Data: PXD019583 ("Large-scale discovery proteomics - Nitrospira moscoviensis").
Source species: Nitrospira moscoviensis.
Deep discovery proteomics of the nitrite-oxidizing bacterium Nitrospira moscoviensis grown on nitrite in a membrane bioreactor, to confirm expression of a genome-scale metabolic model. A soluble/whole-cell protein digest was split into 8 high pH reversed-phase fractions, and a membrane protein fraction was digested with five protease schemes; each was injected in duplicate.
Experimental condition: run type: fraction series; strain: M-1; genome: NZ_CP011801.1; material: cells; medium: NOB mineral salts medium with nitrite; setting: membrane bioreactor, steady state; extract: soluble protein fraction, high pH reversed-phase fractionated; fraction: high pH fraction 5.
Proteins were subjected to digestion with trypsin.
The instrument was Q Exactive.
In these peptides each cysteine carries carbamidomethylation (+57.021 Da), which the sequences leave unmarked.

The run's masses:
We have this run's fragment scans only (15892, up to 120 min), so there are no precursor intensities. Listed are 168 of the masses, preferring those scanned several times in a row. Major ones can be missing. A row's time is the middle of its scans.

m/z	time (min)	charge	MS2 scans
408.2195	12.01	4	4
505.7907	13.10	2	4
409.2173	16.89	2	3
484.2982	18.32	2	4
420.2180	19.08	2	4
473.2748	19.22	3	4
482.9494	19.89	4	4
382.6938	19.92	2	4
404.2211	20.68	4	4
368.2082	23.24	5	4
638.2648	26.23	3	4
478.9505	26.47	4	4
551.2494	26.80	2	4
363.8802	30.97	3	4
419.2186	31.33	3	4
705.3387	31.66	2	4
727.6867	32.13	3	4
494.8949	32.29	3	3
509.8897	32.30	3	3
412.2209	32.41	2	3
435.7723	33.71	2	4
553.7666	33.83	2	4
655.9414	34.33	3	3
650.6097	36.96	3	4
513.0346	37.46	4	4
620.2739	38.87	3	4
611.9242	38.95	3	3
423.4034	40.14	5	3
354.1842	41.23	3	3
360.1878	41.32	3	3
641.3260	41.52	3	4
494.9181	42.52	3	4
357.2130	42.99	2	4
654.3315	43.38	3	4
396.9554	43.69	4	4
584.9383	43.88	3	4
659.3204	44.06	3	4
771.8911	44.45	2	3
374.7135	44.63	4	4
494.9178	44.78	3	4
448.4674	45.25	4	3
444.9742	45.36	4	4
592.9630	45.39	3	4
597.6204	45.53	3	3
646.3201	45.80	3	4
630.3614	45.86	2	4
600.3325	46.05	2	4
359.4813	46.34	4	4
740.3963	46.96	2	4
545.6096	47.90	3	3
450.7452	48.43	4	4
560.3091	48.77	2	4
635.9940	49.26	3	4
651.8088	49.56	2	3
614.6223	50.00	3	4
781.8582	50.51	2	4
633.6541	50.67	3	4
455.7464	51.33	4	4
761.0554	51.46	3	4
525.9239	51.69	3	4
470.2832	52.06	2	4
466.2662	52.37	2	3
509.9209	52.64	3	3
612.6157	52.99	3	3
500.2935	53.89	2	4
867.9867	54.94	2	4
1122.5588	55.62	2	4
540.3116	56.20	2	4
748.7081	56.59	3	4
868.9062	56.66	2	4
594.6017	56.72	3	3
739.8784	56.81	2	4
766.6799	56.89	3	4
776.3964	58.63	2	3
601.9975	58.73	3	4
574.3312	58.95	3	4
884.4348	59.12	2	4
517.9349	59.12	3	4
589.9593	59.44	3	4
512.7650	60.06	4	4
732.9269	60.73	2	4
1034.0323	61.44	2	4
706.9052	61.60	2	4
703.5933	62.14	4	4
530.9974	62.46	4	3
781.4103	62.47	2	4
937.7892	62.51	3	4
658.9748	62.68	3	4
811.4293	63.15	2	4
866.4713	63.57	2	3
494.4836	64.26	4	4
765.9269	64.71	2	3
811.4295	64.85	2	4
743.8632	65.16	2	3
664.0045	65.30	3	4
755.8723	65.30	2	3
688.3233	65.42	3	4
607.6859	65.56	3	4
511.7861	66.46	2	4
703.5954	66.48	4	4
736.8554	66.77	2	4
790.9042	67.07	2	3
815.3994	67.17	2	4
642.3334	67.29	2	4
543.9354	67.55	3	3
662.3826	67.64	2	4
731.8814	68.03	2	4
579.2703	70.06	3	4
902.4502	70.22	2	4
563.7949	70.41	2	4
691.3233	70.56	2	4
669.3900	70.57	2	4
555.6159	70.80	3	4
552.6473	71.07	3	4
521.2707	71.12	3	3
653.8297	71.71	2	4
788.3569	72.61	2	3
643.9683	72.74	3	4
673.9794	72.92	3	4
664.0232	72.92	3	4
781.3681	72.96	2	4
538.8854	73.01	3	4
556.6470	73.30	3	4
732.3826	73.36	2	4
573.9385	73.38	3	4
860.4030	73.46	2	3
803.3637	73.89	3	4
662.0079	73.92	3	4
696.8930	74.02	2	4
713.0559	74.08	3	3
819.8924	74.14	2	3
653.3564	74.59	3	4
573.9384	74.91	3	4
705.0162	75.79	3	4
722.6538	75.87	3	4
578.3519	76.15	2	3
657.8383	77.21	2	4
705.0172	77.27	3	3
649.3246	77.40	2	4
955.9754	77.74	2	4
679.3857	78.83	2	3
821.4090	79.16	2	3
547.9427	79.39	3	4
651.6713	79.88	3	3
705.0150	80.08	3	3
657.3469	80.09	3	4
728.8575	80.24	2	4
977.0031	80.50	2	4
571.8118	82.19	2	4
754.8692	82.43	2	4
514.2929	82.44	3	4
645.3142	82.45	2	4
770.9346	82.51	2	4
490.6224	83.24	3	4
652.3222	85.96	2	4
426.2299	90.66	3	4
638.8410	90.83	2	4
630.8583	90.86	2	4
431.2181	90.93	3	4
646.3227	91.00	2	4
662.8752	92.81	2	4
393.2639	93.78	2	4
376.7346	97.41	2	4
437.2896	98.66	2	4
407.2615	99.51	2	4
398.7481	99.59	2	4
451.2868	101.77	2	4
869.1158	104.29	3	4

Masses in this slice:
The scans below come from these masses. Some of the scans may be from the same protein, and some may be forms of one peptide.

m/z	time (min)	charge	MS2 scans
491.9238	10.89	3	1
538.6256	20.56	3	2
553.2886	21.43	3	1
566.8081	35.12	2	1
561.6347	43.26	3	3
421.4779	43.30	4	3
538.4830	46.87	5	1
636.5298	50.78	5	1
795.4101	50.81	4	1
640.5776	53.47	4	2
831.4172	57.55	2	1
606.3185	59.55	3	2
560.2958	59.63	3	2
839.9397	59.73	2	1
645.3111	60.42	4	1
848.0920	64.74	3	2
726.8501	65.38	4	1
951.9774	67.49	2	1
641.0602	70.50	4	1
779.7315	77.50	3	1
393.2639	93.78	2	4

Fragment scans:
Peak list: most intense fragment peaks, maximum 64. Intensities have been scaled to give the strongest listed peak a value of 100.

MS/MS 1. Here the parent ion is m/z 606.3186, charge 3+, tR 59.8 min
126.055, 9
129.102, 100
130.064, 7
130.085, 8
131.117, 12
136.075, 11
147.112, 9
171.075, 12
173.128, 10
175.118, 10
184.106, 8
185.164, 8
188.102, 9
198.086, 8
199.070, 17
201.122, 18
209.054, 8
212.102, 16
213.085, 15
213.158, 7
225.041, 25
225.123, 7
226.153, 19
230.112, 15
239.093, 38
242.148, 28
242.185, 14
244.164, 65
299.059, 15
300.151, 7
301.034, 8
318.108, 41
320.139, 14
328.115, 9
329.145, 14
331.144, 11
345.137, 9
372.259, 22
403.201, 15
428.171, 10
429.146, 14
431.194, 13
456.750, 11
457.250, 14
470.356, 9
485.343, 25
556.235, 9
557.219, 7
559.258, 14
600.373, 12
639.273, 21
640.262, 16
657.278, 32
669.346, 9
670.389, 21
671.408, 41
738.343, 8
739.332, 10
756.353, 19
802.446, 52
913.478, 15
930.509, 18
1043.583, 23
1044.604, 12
First choice: QSETQTVLQMADLKPK
Posterior probability: 99%
Protein: Putative Nitrite oxidoreductase, cytochrome c containing membrane subunit (NITMOv2_3640, A0A0K2GHE3)
Ions assigned:
  129.10 y1-H2O
  130.09 y1-NH3
  147.11 y1
  188.10 a2
  198.09 b2-H2O
  199.07 b2-NH3
  226.15 y2-H2O
  244.16 y2
  318.11 internal-MAD
  328.12 b3-NH3
  331.14 internal-QMA
  345.14 b3
  372.26 y3
  428.17 b4-H2O
  431.19 internal-MADL
  456.75 y8-H2O²⁺
  457.25 y8-NH3²⁺
  485.34 y4
  556.24 b5-H2O
  557.22 b5-NH3
  600.37 y5
  657.28 b6-H2O
  671.41 y6
  756.35 b7-H2O
  802.45 y7
  913.48 y8-NH3
  930.51 y8
  1043.58 y9

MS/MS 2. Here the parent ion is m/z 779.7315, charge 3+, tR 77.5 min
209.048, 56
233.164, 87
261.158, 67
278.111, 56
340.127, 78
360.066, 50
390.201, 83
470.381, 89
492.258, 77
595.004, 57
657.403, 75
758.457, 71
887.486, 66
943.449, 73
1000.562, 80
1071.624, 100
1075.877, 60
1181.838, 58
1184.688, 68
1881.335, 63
First choice: QNNYAVYNDAIAIETPVKWK
Posterior probability: 90%
Protein: Putative Nitrite oxidoreductase, cytochrome c containing membrane subunit (NITMOv2_3640, A0A0K2GHE3)
Ions assigned:
  340.13 b3-NH3
  657.40 y5
  758.46 y6
  887.49 y7
  1000.56 y8
  1071.62 y9
  1184.69 y10

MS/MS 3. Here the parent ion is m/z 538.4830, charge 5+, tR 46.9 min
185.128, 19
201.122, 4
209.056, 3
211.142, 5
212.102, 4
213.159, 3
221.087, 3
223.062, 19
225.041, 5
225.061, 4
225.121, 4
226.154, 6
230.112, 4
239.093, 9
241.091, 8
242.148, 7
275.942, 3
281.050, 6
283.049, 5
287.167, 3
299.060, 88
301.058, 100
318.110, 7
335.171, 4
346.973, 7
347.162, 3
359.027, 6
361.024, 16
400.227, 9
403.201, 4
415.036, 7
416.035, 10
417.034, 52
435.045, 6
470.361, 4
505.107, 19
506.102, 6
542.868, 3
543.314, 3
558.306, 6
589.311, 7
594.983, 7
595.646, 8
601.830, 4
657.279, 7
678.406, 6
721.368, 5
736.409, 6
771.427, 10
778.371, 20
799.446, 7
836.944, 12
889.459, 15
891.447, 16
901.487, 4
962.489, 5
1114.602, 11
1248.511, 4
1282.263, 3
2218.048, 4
First choice: QSETQTVLQMADLKPKPATEESKK with an M+1 precursor
Posterior probability: 90%
Protein: Putative Nitrite oxidoreductase, cytochrome c containing membrane subunit (NITMOv2_3640, A0A0K2GHE3)
Ions assigned:
  558.31 y15³⁺
  657.28 b6-H2O
  678.41 y12²⁺
  721.37 y6
  771.43 y14²⁺
  836.94 y15²⁺
  889.46 y8
  891.45 b16-NH3²⁺
  1114.60 y10

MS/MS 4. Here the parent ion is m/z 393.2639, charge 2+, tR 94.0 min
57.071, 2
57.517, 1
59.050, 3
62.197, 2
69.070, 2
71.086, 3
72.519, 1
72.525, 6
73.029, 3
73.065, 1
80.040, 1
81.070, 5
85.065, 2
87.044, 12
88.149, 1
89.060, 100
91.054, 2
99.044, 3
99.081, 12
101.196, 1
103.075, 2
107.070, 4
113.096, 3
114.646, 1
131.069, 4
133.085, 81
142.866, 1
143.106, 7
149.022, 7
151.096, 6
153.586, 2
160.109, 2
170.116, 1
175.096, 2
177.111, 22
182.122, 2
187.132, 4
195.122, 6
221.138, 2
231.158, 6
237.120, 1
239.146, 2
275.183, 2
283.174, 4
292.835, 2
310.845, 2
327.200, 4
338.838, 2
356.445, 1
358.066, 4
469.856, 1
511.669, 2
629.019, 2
First choice: none found

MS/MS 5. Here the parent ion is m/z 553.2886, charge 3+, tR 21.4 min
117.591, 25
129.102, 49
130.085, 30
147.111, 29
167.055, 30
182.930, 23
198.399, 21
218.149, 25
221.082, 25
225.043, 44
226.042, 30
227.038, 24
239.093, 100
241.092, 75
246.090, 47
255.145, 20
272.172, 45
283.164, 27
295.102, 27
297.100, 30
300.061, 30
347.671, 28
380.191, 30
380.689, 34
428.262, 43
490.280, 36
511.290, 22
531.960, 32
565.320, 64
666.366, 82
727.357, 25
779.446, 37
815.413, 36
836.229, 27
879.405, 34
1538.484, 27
First choice: RYVAM(+15.99)GGQITHK(+27.99)PR
Posterior probability: 90%
Protein: Putative Nitrite oxidoreductase, cytochrome c containing membrane subunit (NITMOv2_3640, A0A0K2GHE3)
Ions assigned:
  255.15 y2-NH3
  272.17 y2
  283.16 y4²⁺
  347.67 b6²⁺
  428.26 y3
  490.28 b4
  531.96 precursor-CH4SO³⁺
  565.32 y4
  666.37 y5
  779.45 y6
  815.41 b8-CH4SO
  879.41 b8

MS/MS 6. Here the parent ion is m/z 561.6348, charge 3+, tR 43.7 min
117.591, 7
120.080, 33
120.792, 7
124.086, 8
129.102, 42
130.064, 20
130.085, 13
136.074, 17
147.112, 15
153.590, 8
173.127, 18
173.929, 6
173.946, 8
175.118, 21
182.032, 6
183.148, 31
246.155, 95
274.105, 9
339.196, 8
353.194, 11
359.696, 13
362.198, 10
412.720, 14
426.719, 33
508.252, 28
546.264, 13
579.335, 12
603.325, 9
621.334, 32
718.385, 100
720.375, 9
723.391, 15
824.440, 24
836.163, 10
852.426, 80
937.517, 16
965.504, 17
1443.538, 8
First choice: IRHTASGELPLFDAR
Posterior probability: 99%
Protein: Putative Nitrite oxidoreductase, cytochrome c containing membrane subunit (NITMOv2_3640, A0A0K2GHE3)
Ions assigned:
  120.08 imm F
  175.12 y1
  246.16 y2
  353.19 b7-H2O²⁺
  359.70 y6²⁺
  362.20 b7²⁺
  426.72 b8²⁺
  508.25 y4
  579.34 b5
  603.33 y5-H2O
  621.33 y5
  718.39 y6
  723.39 b7
  824.44 a8
  852.43 b8
  937.52 a9
  965.50 b9

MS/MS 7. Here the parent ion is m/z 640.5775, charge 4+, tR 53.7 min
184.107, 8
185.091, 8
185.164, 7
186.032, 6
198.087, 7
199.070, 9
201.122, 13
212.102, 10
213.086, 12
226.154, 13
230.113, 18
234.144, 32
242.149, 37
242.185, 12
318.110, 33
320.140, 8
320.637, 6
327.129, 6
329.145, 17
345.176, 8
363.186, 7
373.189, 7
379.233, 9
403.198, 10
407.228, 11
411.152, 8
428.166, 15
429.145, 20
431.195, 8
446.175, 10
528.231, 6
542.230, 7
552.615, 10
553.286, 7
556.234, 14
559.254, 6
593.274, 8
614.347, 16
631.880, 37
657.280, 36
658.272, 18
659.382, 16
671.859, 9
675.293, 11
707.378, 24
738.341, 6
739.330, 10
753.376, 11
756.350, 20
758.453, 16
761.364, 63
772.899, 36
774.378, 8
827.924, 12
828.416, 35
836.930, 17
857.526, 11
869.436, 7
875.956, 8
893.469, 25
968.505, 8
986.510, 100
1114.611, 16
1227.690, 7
Compared with scan 1, the neutral mass is about 742.35 Da heavier. Shifted by that mass: that scan's y2 to 986.51 (y9 here), y3 to 1114.61 (y10 here), y4 to 1227.69 (y11 here).
First choice: QSETQTVLQMADLKPKPATEESK
Posterior probability: 99%
Protein: Putative Nitrite oxidoreductase, cytochrome c containing membrane subunit (NITMOv2_3640, A0A0K2GHE3)
Ions assigned:
  198.09 b2-H2O
  199.07 b2-NH3
  201.12 internal-TV
  212.10 internal-TQ-H2O
  226.15 internal-KP
  230.11 internal-TQ
  234.14 y2
  242.15 internal-LQ
  242.19 internal-LK
  318.11 internal-MAD
  327.13 b3-H2O
  345.18 y3-H2O
  363.19 y3
  373.19 internal-LQM
  431.20 internal-MADL
  528.23 internal-PATEE
  556.23 b5-H2O
  593.27 y5
  614.35 y11²⁺
  657.28 b6-H2O
  671.86 y12²⁺
  675.29 b6
  707.38 y13²⁺
  756.35 b7-H2O
  761.36 y7
  772.90 y14²⁺
  827.92 y15-H2O²⁺
  828.42 y15-NH3²⁺
  836.93 y15²⁺
  869.44 b8-H2O
  893.47 y16²⁺
  968.51 y9-H2O
  986.51 y9
  1114.61 y10
  1227.69 y11

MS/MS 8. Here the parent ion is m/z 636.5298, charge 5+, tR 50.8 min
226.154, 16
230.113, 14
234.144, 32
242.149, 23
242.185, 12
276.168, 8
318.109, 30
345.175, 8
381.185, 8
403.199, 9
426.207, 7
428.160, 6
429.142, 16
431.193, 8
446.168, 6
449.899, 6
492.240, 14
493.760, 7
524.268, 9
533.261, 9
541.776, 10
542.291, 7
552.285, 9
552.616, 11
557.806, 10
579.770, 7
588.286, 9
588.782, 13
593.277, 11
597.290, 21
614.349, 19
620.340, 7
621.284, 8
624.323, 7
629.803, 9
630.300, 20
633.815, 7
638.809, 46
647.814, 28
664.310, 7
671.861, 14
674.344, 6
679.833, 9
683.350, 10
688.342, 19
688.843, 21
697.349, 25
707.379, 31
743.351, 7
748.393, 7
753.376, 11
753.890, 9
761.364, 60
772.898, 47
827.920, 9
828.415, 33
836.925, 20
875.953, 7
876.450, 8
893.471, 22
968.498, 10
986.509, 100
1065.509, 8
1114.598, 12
Relative to scan 7, this peptide measures about 619.33 Da heavier. The peaks in common include scan 7's y9, y10, y11²⁺, y12²⁺, y13²⁺, y14²⁺, y15²⁺ and y16²⁺.
First choice: KFTDKQSETQTVLQMADLKPKPATEESK
Posterior probability: 99%
Protein: Putative Nitrite oxidoreductase, cytochrome c containing membrane subunit (NITMOv2_3640, A0A0K2GHE3)
Ions assigned:
  226.15 internal-KP
  230.11 internal-TQ
  234.14 y2
  242.15 internal-LQ
  242.19 internal-LK
  276.17 b2
  318.11 internal-MAD
  345.18 y3-H2O
  381.19 y7²⁺
  431.19 internal-MADL
  446.17 internal-QMAD
  492.24 b4
  493.76 y9²⁺
  533.26 b9²⁺
  557.81 y10²⁺
  588.29 b10-H2O²⁺
  588.78 b10-NH3²⁺
  593.28 y5
  597.29 b10²⁺
  614.35 y11²⁺
  620.34 b5
  638.81 b11-H2O²⁺
  647.81 b11²⁺
  664.31 y6
  671.86 y12²⁺
  688.34 b12-H2O²⁺
  688.84 b12-H2O²⁺ M+1
  697.35 b12²⁺
  707.38 y13²⁺
  743.35 y7-H2O
  748.39 b6
  753.89 b13²⁺
  761.36 y7
  772.90 y14²⁺
  827.92 y15-H2O²⁺
  828.42 y15-NH3²⁺
  836.93 y15²⁺
  893.47 y16²⁺
  968.50 y26³⁺
  986.51 y9
  1065.51 b9
  1114.60 y10

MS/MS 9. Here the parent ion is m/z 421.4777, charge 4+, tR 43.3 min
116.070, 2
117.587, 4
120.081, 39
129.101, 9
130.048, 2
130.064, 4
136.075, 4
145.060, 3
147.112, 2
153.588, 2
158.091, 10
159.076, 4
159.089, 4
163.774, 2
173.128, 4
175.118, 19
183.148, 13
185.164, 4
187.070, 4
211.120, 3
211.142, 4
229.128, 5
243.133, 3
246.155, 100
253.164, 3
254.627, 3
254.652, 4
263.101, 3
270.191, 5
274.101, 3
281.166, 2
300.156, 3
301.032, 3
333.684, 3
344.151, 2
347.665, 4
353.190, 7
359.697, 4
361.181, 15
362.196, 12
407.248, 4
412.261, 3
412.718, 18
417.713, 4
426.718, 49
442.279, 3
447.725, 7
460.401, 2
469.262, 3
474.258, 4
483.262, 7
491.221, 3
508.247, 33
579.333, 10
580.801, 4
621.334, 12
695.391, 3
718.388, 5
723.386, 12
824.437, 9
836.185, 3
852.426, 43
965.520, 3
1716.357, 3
The same neutral mass as scan 6, in a different charge state and at about the same time. Recurring here: scan 6's b8²⁺, b9, y1, y2, y4, y5, y6 and y6²⁺.
First choice: IRHTASGELPLFDAR
Posterior probability: 99%
Protein: Putative Nitrite oxidoreductase, cytochrome c containing membrane subunit (NITMOv2_3640, A0A0K2GHE3)
Ions assigned:
  120.08 imm F
  145.06 internal-SG
  158.09 y1-NH3
  159.08 internal-AS
  175.12 y1
  183.15 internal-LP-CO
  187.07 internal-GE
  211.14 internal-LP
  229.13 y2-NH3
  243.13 internal-EL
  246.16 y2
  253.16 b2-NH3
  254.63 y4²⁺
  254.65 b4²⁺
  263.10 internal-FD
  270.19 b2
  274.10 internal-SGE
  281.17 b5-H2O²⁺
  300.16 internal-GEL
  333.68 b6²⁺
  344.15 y3-NH3
  353.19 b7-H2O²⁺
  359.70 y6²⁺
  361.18 y3
  362.20 b7²⁺
  407.25 b3
  417.71 b8-H2O²⁺
  426.72 b8²⁺
  474.26 b9-H2O²⁺
  483.26 b9²⁺
  491.22 y4-NH3
  508.25 y4
  579.33 b5
  621.33 y5
  695.39 a7
  718.39 y6
  723.39 b7
  824.44 a8
  852.43 b8
  965.52 b9

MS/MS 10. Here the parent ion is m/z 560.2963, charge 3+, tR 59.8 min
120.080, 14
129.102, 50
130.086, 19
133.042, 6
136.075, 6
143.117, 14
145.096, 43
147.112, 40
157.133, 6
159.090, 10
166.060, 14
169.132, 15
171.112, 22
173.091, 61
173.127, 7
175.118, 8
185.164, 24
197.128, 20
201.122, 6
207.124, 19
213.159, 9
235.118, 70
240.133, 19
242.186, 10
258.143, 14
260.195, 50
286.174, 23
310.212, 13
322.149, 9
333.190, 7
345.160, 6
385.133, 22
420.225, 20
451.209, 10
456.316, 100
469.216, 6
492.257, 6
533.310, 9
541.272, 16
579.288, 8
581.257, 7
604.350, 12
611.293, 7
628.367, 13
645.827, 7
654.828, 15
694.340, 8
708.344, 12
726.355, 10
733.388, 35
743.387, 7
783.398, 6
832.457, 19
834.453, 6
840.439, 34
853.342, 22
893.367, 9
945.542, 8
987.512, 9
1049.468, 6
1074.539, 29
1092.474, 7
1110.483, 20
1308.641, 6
First choice: IGSLPHSFPDGDPVLK
Posterior probability: 99%
Protein: Cytochrome c-552/4 domain-containing protein (NITMOv2_3615, A0A0K2GHB7)
Ions assigned:
  120.08 imm F
  129.10 y1-H2O
  130.09 y1-NH3
  143.12 a2
  147.11 y1
  169.13 internal-PV-CO
  171.11 b2
  173.13 internal-SL-CO
  185.16 internal-VL-CO
  197.13 internal-PV
  201.12 internal-SL
  207.12 internal-PH-CO
  213.16 internal-VL
  235.12 internal-PH
  240.13 b3-H2O
  242.19 y2-H2O
  258.14 b3
  260.20 y2
  286.17 y5²⁺
  310.21 internal-PVL
  322.15 internal-PHS
  385.13 internal-PDGD
  420.23 b8²⁺
  456.32 y4
  469.22 internal-PHSF
  581.26 internal-PDGDPV
  628.37 y6
  645.83 y12-H2O²⁺
  654.83 y12²⁺
  743.39 y7
  783.40 y15²⁺
  840.44 y8
  987.51 y9
  1074.54 y10
  1308.64 y12

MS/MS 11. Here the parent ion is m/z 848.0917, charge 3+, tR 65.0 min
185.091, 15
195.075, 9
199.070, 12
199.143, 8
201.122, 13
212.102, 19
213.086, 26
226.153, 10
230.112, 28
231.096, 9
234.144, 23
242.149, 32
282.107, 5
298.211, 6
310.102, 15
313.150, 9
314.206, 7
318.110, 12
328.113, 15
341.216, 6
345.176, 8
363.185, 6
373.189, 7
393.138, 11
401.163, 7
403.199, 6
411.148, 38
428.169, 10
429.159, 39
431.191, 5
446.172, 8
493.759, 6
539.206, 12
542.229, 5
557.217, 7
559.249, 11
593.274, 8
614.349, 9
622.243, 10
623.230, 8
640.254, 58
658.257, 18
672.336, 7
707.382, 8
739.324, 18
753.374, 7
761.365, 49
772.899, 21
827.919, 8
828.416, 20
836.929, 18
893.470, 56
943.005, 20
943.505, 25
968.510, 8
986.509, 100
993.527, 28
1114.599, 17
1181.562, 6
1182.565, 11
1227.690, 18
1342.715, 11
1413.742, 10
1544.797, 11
Relative to scan 7, the neutral mass is about 17.03 Da lighter. The peaks in common include that scan's y9, y10, y11, y11²⁺, y13²⁺, y14²⁺, y15²⁺ and y16²⁺.
First choice: (-17.03)-QSETQTVLQMADLKPKPATEESK
Posterior probability: 99%
Protein: Putative Nitrite oxidoreductase, cytochrome c containing membrane subunit (NITMOv2_3640, A0A0K2GHE3)
Ions assigned:
  199.07 b2
  201.12 internal-TV
  212.10 internal-TQ-H2O
  213.09 internal-ET-H2O
  226.15 internal-KP
  230.11 internal-TQ
  231.10 internal-ET
  234.14 y2
  242.15 internal-LQ
  310.10 b3-H2O
  314.21 internal-TVL
  318.11 internal-MAD
  328.11 b3
  341.22 internal-VLQ
  345.18 y3-H2O
  363.19 y3
  373.19 internal-LQM
  401.16 a4
  411.15 b4-H2O
  429.16 b4
  431.19 internal-MADL
  493.76 y9²⁺
  539.21 b5-H2O
  557.22 b5
  593.27 y5
  614.35 y11²⁺
  640.25 b6-H2O
  707.38 y13²⁺
  739.32 b7-H2O
  761.37 y7
  772.90 y14²⁺
  827.92 y15-H2O²⁺
  828.42 y15-NH3²⁺
  836.93 y15²⁺
  893.47 y16²⁺
  943.01 y17²⁺
  943.51 y17²⁺ M+1
  986.51 y9
  993.53 y18²⁺
  1114.60 y10
  1227.69 y11
  1342.72 y12
  1413.74 y13
  1544.80 y14

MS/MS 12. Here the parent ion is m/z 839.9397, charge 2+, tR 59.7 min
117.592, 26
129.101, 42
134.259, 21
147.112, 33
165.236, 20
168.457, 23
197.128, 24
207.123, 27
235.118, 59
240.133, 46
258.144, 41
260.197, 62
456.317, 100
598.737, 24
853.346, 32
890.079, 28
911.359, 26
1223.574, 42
The same neutral mass as scan 10, at another charge and at about the same time. Recurring here: scan 10's b3, y1, y2 and y4.
First choice: IGSLPHSFPDGDPVLK
Posterior probability: 90%
Protein: Cytochrome c-552/4 domain-containing protein (NITMOv2_3615, A0A0K2GHB7)
Ions assigned:
  129.10 y1-H2O
  147.11 y1
  197.13 internal-PV
  207.12 internal-PH-CO
  235.12 internal-PH
  240.13 b3-H2O
  258.14 b3
  260.20 y2
  456.32 y4
  1223.57 b12

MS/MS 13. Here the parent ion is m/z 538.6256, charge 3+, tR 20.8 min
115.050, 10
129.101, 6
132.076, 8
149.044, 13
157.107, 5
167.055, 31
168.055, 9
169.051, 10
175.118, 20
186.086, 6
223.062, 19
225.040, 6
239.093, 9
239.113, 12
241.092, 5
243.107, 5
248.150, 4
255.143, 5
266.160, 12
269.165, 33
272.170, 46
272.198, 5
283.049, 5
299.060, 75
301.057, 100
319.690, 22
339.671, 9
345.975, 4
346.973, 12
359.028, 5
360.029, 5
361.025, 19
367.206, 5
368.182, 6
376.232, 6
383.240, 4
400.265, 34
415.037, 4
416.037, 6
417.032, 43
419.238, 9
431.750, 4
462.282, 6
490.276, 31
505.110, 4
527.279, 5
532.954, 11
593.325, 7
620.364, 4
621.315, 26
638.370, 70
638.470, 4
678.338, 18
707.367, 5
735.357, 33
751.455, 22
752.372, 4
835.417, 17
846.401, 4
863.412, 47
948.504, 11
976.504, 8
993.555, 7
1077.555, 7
First choice: RYVAMGGQITHKPR
Posterior probability: 99%
Protein: Putative Nitrite oxidoreductase, cytochrome c containing membrane subunit (NITMOv2_3640, A0A0K2GHE3)
Ions assigned:
  115.05 internal-GG
  157.11 y1-H2O
  175.12 y1
  186.09 internal-GQ
  239.11 internal-TH
  243.11 internal-GGQ
  255.14 y2-NH3
  266.16 internal-HK
  269.17 y4²⁺
  272.17 y2
  319.69 y5²⁺
  339.67 b6²⁺
  367.21 internal-THK
  368.18 b7²⁺
  376.23 y6²⁺
  383.24 y3-NH3
  400.27 y3
  419.24 b3
  431.75 y7-NH3²⁺
  462.28 a4
  490.28 b4
  532.95 precursor-NH3³⁺
  620.36 y5-H2O
  621.32 b5
  638.37 y5
  678.34 b6
  707.37 a7
  735.36 b7
  751.46 y6
  835.42 a8
  863.41 b8
  948.50 a9
  976.50 b9
  993.56 y9
  1077.56 b10

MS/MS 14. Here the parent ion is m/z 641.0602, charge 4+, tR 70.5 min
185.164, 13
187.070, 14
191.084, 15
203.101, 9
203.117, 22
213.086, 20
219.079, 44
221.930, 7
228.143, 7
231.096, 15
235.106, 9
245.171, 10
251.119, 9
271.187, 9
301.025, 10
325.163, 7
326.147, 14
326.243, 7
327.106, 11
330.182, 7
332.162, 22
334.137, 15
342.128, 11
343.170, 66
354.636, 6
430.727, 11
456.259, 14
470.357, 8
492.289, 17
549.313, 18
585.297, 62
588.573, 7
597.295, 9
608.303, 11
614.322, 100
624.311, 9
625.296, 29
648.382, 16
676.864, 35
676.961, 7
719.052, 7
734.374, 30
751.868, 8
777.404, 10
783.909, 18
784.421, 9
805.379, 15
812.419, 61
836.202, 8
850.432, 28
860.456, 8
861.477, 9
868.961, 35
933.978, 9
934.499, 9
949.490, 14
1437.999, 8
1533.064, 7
First choice: ADFMETELGVDTMHNRPILNTR with an M+1 precursor
Posterior probability: 90%
Protein: Pup deamidase/depupylase (dop, A0A0K2G8D5)
Ions assigned:
  187.07 b2
  334.14 b3
  492.29 y8²⁺
  676.86 y11²⁺
  734.37 y12²⁺
  783.91 y13²⁺
  812.42 y14²⁺
  868.96 y15²⁺

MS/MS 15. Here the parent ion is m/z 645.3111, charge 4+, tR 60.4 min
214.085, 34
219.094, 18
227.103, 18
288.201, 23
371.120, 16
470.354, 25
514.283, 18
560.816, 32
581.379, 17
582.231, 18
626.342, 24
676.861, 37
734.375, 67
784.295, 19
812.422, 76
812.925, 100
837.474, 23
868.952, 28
First choice: ADFM(+15.99)ETELGVDTMHNRPILNTR with an M+2 precursor
Posterior probability: 90%
Protein: Pup deamidase/depupylase (dop, A0A0K2G8D5)
Ions assigned:
  560.82 y9²⁺
  626.34 y10²⁺
  676.86 y11²⁺
  734.38 y12²⁺
  812.42 y14²⁺
  812.93 y14²⁺ M+1
  868.95 y15²⁺

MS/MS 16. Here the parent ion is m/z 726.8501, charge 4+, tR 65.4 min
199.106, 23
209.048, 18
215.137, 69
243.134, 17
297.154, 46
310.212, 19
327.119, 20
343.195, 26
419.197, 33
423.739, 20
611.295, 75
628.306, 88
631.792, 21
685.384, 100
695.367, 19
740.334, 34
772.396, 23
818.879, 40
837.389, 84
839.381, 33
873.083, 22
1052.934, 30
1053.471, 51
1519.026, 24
First choice: IRNEDPERHDFGSTMFDGIPAQIEK with an M+2 precursor
Posterior probability: 60%
Protein: Putative Blue copper protein (Modular protein) (NITMOv2_3829, A0A0K2GGX5), if the peptide is right
Ions assigned:
  215.14 internal-IE-CO
  243.13 internal-IE
  297.15 internal-PAQ
  343.20 y6²⁺
  419.20 b7-NH3²⁺
  628.31 b5
  631.79 b10²⁺
  685.38 y6
  818.88 b14-H2O²⁺
  837.39 b7-NH3

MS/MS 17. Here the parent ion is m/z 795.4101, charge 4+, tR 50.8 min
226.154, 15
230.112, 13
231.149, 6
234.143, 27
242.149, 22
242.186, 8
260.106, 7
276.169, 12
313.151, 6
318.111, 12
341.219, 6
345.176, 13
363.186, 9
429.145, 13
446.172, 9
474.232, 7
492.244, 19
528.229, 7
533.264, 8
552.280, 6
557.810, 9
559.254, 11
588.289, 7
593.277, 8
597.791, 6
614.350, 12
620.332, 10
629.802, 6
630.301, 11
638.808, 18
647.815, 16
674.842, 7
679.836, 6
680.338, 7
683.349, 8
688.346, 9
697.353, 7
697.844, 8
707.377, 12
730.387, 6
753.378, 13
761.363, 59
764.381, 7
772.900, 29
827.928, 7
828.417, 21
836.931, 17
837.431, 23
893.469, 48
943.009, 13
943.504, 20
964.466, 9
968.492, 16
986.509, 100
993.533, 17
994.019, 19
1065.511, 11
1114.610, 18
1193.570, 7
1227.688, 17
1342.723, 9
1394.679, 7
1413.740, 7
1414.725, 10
The same neutral mass as scan 8, in a different charge state and at about the same time. Shared peaks include scan 8's y10, y10²⁺, y11²⁺, y13²⁺, y14²⁺, y15²⁺, y16²⁺ and y26³⁺.
First choice: KFTDKQSETQTVLQMADLKPKPATEESK
Posterior probability: 99%
Protein: Putative Nitrite oxidoreductase, cytochrome c containing membrane subunit (NITMOv2_3640, A0A0K2GHE3)
Ions assigned:
  226.15 internal-KP
  230.11 internal-TQ
  234.14 y2
  242.15 internal-LQ
  242.19 internal-LK
  260.11 internal-QM
  276.17 b2
  318.11 internal-MAD
  341.22 internal-VLQ
  345.18 y3-H2O
  363.19 y3
  474.23 b4-H2O
  492.24 b4
  528.23 internal-PATEE
  533.26 b9²⁺
  557.81 y10²⁺
  588.29 b10-H2O²⁺
  593.28 y5
  614.35 y11²⁺
  620.33 b5
  638.81 b11-H2O²⁺
  647.82 b11²⁺
  688.35 b12-H2O²⁺
  697.35 b12²⁺
  707.38 y13²⁺
  730.39 b6-H2O
  761.36 y7
  764.38 y14-NH3²⁺
  772.90 y14²⁺
  827.93 y15-H2O²⁺
  828.42 y15-NH3²⁺
  836.93 y15²⁺
  837.43 y15²⁺ M+1
  893.47 y16²⁺
  943.01 y17²⁺
  943.50 y17²⁺ M+1
  964.47 b8
  968.49 y26³⁺
  986.51 y9
  993.53 y18²⁺
  1065.51 b9
  1114.61 y10
  1193.57 b10
  1227.69 y11
  1342.72 y12
  1413.74 y13

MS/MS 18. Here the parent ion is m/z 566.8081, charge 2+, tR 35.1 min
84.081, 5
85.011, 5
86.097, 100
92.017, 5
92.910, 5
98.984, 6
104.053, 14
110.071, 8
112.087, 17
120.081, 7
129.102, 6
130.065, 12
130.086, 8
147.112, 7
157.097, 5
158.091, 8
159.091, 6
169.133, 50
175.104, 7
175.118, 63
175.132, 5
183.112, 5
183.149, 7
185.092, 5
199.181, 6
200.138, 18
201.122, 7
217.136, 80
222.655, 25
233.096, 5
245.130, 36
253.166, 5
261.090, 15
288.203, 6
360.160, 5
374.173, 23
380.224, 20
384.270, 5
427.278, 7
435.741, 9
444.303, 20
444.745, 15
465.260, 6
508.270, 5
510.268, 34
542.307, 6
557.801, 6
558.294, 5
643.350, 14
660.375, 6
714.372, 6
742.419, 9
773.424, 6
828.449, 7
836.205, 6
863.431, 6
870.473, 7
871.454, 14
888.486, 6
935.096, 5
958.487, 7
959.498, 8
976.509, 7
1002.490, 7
First choice: IMEVTDLRR
Posterior probability: 99%
Protein: Uncharacterized protein (NITMOv2_0848, A0A0K2G8J3)
Ions assigned:
  86.10 imm L/I
  104.05 imm M
  112.09 imm R-NH3
  158.09 y1-NH3
  175.12 y1
  183.11 internal-VT-H2O
  201.12 internal-VT
  217.14 a2
  233.10 internal-ME-CO
  245.13 b2
  261.09 internal-ME
  360.16 internal-MEV
  374.17 b3
  380.22 y6²⁺
  427.28 y3-NH3
  435.74 y7-H2O²⁺
  444.30 y3
  444.75 y7²⁺
  510.27 y8²⁺
  542.31 y4-NH3
  557.80 precursor-H2O²⁺
  558.29 precursor-NH3²⁺
  643.35 y5-NH3
  660.38 y5
  742.42 y6-NH3
  870.47 y7-H2O
  871.45 y7-NH3
  888.49 y7
  958.49 b8
  959.50 b8 M+1
  1002.49 y8-NH3

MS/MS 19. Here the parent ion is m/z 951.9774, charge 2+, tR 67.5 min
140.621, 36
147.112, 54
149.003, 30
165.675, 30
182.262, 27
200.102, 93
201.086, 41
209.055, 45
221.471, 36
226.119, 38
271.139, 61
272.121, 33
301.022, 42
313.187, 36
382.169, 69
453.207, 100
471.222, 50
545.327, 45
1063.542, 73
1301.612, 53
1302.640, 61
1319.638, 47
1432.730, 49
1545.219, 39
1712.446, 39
First choice: EAAQALQQSTAQMDALVK
Posterior probability: 90%
Protein: Uncharacterized protein (NITMOv2_0848, A0A0K2G8J3)
Ions assigned:
  147.11 y1
  200.10 internal-AQ
  201.09 b2
  271.14 internal-AAQ
  272.12 b3
  313.19 internal-QAL
  382.17 b4-H2O
  453.21 b5-H2O
  471.22 b5
  545.33 y5
  1063.54 y10
  1302.64 y12-NH3
  1319.64 y12
  1432.73 y13

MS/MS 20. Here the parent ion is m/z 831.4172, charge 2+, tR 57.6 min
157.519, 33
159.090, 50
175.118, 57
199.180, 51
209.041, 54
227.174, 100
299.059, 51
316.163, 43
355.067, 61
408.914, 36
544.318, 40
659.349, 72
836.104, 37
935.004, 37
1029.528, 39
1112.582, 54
First choice: ILVCM(+15.99)EQIDQLQR
Posterior probability: 90%
Protein: Uncharacterized protein (NITMOv2_0848, A0A0K2G8J3)
Ions assigned:
  175.12 y1
  199.18 a2
  227.17 b2
  544.32 y4
  659.35 y5
  1029.53 y8

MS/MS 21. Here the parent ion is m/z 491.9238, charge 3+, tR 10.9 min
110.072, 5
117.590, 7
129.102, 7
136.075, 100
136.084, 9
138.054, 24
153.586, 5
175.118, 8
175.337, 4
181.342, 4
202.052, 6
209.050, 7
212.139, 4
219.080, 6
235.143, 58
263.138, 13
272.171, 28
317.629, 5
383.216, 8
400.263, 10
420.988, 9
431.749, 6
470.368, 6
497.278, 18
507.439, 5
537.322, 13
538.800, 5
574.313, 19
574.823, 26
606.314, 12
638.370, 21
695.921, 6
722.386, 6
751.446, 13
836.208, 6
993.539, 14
Relative to scan 13, the neutral mass is about 140.11 Da lighter. The peaks in common include that scan's y1, y2, y3, y5, y6 and y9.
First choice: YVAM(+15.99)GGQITHKPR
Posterior probability: 99%
Protein: Putative Nitrite oxidoreductase, cytochrome c containing membrane subunit (NITMOv2_3640, A0A0K2GHE3)
Ions assigned:
  110.07 imm H
  136.08 imm Y
  175.12 y1
  219.08 internal-AM(+15.99)
  235.14 a2
  263.14 b2
  272.17 y2
  400.26 y3
  431.75 y7-NH3²⁺
  497.28 y9²⁺
  537.32 y4
  574.31 y11-CH4SO²⁺
  606.31 y11²⁺
  638.37 y5
  751.45 y6
  993.54 y9

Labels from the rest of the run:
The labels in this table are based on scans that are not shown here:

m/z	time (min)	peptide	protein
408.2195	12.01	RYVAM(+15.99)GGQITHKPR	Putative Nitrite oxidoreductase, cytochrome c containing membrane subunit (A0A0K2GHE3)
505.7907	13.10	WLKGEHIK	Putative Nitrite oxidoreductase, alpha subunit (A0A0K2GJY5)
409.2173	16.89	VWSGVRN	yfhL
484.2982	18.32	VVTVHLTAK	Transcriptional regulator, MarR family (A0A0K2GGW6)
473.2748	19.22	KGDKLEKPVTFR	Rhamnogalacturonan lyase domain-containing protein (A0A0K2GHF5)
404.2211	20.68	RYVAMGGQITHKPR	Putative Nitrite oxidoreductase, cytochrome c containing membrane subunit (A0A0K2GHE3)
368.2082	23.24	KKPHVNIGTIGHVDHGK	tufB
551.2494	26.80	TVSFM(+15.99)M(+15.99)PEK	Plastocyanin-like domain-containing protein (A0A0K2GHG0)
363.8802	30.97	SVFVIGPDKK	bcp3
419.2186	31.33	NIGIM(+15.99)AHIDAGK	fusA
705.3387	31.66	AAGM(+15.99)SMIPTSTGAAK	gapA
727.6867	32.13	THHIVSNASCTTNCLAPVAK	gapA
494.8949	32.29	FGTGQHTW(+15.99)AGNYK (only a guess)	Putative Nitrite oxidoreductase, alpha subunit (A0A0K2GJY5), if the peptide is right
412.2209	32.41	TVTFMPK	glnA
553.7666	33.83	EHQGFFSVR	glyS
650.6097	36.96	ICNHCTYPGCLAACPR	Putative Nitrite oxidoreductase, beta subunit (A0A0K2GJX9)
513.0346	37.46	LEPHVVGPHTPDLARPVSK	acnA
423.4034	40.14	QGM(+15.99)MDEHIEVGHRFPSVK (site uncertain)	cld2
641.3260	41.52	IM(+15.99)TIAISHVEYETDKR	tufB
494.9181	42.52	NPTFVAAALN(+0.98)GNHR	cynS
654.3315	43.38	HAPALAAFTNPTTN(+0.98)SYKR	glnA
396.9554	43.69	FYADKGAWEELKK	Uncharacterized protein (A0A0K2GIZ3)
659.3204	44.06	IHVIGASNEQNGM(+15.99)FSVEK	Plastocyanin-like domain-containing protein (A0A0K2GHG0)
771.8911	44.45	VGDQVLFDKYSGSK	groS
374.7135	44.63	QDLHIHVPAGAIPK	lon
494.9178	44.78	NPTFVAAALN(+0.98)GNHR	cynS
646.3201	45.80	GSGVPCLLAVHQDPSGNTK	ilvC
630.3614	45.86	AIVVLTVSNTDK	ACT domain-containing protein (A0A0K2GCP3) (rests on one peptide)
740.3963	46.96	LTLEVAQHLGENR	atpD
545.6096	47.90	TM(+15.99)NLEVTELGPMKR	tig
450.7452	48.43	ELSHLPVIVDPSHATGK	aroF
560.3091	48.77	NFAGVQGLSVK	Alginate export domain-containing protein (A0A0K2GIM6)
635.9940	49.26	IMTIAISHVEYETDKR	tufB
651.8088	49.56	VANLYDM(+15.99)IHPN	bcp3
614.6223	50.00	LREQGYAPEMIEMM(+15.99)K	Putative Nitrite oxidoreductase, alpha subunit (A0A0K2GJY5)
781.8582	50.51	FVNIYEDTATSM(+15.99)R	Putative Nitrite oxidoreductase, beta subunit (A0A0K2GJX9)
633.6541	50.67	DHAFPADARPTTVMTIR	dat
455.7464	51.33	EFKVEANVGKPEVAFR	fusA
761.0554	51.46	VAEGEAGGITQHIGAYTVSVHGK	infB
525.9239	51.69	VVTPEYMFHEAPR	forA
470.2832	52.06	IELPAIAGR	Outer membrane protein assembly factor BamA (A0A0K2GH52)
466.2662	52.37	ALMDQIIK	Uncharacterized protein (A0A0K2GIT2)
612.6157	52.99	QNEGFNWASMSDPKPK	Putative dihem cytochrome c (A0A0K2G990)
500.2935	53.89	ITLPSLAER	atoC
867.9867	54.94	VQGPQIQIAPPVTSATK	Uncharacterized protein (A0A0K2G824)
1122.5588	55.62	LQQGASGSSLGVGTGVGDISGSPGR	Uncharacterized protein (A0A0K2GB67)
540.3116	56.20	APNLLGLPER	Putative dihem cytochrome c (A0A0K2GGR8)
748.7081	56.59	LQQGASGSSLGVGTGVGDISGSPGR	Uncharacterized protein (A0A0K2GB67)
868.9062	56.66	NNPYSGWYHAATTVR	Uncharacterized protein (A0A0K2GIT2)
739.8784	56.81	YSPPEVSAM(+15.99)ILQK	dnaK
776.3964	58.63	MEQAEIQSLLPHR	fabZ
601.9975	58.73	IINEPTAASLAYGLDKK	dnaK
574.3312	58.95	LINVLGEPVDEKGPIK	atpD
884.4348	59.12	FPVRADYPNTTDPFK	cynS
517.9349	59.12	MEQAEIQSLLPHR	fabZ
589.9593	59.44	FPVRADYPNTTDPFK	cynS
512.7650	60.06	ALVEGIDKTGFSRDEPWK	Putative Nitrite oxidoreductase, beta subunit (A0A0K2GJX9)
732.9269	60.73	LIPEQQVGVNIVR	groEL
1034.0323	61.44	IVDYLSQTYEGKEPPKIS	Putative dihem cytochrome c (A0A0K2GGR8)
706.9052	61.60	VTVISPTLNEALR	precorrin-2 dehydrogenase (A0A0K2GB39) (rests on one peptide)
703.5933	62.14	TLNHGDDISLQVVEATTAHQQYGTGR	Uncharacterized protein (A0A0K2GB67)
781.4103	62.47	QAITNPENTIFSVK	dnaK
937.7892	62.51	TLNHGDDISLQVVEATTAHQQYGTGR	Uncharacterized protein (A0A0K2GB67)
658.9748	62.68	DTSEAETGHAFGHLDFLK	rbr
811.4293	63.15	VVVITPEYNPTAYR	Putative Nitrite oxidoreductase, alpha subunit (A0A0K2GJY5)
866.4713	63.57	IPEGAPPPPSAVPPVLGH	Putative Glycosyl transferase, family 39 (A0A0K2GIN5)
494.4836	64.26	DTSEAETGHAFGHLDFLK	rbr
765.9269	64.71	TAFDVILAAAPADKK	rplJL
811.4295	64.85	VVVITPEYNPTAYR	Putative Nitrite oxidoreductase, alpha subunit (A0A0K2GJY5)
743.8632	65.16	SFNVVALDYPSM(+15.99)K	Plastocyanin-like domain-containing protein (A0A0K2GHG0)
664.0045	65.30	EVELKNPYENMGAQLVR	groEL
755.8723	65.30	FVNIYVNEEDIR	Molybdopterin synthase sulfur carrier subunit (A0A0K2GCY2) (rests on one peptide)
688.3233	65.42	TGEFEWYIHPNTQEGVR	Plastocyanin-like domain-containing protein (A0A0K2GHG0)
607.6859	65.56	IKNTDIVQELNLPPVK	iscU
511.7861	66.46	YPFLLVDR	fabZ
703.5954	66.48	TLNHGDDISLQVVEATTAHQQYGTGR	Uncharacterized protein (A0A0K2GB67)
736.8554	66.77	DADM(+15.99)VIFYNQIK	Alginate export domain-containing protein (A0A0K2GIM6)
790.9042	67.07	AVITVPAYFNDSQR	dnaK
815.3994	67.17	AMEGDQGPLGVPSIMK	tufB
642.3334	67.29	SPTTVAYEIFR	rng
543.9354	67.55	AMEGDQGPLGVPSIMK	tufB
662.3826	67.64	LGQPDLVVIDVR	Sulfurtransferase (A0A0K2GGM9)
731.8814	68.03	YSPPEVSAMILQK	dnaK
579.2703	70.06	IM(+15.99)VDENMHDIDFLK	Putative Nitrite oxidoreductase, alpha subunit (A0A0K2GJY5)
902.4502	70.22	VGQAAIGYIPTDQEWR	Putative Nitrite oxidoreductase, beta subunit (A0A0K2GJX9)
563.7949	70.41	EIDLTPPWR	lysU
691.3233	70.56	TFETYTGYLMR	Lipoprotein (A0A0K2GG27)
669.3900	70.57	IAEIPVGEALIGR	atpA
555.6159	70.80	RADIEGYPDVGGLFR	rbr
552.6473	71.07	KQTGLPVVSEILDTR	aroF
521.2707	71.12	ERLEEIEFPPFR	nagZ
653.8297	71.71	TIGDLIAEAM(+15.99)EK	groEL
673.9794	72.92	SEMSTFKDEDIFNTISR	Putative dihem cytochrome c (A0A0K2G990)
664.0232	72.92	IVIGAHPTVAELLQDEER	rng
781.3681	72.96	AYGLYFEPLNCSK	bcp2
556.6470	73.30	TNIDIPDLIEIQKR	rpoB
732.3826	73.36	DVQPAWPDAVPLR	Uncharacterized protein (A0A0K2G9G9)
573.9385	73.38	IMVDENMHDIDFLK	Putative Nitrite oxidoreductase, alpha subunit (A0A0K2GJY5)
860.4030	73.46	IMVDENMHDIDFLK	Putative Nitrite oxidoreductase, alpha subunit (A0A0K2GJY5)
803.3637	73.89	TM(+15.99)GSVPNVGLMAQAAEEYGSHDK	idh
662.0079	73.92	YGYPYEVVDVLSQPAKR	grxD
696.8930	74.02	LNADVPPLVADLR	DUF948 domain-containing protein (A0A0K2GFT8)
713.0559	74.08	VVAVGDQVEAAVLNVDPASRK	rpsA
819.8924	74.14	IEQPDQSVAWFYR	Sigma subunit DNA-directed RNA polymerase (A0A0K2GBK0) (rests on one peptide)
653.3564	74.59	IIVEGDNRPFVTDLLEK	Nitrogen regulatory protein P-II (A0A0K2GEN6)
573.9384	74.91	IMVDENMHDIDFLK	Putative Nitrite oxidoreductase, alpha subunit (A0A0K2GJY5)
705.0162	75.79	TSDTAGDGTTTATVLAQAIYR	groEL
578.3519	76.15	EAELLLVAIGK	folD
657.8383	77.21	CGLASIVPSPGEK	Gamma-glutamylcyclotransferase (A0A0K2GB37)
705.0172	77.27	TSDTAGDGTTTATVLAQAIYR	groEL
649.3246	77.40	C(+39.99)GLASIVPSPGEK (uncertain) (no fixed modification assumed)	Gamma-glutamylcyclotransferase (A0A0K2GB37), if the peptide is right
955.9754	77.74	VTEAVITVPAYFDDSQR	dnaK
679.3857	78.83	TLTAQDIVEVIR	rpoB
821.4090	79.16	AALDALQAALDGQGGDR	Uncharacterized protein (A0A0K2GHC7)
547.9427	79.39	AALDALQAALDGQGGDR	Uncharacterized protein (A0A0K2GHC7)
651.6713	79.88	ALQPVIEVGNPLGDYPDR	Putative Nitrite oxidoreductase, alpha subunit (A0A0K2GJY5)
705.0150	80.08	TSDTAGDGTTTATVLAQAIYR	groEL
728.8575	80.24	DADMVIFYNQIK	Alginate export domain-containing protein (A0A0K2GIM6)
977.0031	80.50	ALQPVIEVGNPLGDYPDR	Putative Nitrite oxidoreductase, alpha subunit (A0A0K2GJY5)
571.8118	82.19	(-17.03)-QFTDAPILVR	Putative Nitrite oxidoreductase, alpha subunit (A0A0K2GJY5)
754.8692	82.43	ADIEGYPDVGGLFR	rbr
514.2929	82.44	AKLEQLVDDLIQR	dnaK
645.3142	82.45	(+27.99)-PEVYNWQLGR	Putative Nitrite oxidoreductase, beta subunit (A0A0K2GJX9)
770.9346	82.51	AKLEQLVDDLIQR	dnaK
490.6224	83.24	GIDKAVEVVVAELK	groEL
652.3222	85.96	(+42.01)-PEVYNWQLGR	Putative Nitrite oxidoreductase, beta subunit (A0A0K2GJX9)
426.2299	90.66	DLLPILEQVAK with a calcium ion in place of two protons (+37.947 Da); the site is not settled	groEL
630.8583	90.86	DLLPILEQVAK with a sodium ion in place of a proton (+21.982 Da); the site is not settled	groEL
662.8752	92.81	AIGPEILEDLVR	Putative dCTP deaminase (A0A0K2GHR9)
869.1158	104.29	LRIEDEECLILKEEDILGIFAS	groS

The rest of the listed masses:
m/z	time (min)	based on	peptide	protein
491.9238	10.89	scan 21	YVAM(+15.99)GGQITHKPR	Putative Nitrite oxidoreductase, cytochrome c containing membrane subunit (A0A0K2GHE3)
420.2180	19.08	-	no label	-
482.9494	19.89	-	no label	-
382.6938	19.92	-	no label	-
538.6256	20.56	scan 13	RYVAMGGQITHKPR	Putative Nitrite oxidoreductase, cytochrome c containing membrane subunit (A0A0K2GHE3)
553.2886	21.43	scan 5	RYVAM(+15.99)GGQITHK(+27.99)PR	Putative Nitrite oxidoreductase, cytochrome c containing membrane subunit (A0A0K2GHE3)
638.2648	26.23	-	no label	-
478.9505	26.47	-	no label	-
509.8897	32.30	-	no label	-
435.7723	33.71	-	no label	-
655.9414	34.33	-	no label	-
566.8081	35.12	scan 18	IMEVTDLRR	Uncharacterized protein (A0A0K2G8J3)
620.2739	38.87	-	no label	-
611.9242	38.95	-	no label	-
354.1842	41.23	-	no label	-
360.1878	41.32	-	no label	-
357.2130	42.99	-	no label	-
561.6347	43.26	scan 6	IRHTASGELPLFDAR	Putative Nitrite oxidoreductase, cytochrome c containing membrane subunit (A0A0K2GHE3)
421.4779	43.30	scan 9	IRHTASGELPLFDAR	Putative Nitrite oxidoreductase, cytochrome c containing membrane subunit (A0A0K2GHE3)
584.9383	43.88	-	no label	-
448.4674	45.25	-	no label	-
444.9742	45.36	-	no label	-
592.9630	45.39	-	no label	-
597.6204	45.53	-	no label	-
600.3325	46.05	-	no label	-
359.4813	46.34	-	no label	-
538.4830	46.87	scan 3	QSETQTVLQMADLKPKPATEESKK with an M+1 precursor	Putative Nitrite oxidoreductase, cytochrome c containing membrane subunit (A0A0K2GHE3)
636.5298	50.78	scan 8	KFTDKQSETQTVLQMADLKPKPATEESK	Putative Nitrite oxidoreductase, cytochrome c containing membrane subunit (A0A0K2GHE3)
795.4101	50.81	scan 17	KFTDKQSETQTVLQMADLKPKPATEESK	Putative Nitrite oxidoreductase, cytochrome c containing membrane subunit (A0A0K2GHE3)
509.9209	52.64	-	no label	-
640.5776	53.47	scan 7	QSETQTVLQMADLKPKPATEESK	Putative Nitrite oxidoreductase, cytochrome c containing membrane subunit (A0A0K2GHE3)
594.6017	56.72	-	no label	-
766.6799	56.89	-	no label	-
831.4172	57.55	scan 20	ILVCM(+15.99)EQIDQLQR	Uncharacterized protein (A0A0K2G8J3)
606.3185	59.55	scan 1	QSETQTVLQMADLKPK	Putative Nitrite oxidoreductase, cytochrome c containing membrane subunit (A0A0K2GHE3)
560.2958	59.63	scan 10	IGSLPHSFPDGDPVLK	Cytochrome c-552/4 domain-containing protein (A0A0K2GHB7)
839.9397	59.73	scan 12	IGSLPHSFPDGDPVLK	Cytochrome c-552/4 domain-containing protein (A0A0K2GHB7)
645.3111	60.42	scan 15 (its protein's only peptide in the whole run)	ADFM(+15.99)ETELGVDTMHNRPILNTR with an M+2 precursor	dop (rests on one peptide)
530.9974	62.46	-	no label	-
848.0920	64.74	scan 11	(-17.03)-QSETQTVLQMADLKPKPATEESK	Putative Nitrite oxidoreductase, cytochrome c containing membrane subunit (A0A0K2GHE3)
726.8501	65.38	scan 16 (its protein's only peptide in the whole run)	IRNEDPERHDFGSTMFDGIPAQIEK with an M+2 precursor (uncertain)	Putative Blue copper protein (Modular protein) (A0A0K2GGX5), if the peptide is right (rests on one peptide)
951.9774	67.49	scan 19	EAAQALQQSTAQMDALVK	Uncharacterized protein (A0A0K2G8J3)
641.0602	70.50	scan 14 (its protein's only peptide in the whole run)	ADFMETELGVDTMHNRPILNTR with an M+1 precursor	dop (rests on one peptide)
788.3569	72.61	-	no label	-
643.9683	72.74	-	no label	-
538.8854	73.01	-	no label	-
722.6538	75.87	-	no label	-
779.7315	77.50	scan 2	QNNYAVYNDAIAIETPVKWK	Putative Nitrite oxidoreductase, cytochrome c containing membrane subunit (A0A0K2GHE3)
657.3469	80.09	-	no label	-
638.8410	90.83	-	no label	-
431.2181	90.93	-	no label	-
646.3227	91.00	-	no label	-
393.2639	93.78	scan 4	no label	-
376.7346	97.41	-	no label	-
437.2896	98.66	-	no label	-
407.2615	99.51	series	likely an ethoxylated polymer, in a series with steps of C2H4O	-
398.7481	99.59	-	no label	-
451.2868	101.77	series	likely an ethoxylated polymer, in a series with steps of C2H4O	-

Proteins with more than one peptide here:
- Scans 1, 2, 3, 5, 6, 7, 8, 9, 11, 13, 17 and 21: 8 peptides of Putative Nitrite oxidoreductase, cytochrome c containing membrane subunit (NITMOv2_3640, A0A0K2GHE3). These scans cover residues 97-111, 161-189, 333-346 and 412-431 of its 591 residues.
- Scans 18, 19 and 20: 3 peptides of Uncharacterized protein (NITMOv2_0848, A0A0K2G8J3). These scans cover residues 18-26, 41-58 and 111-123 of its 257 residues.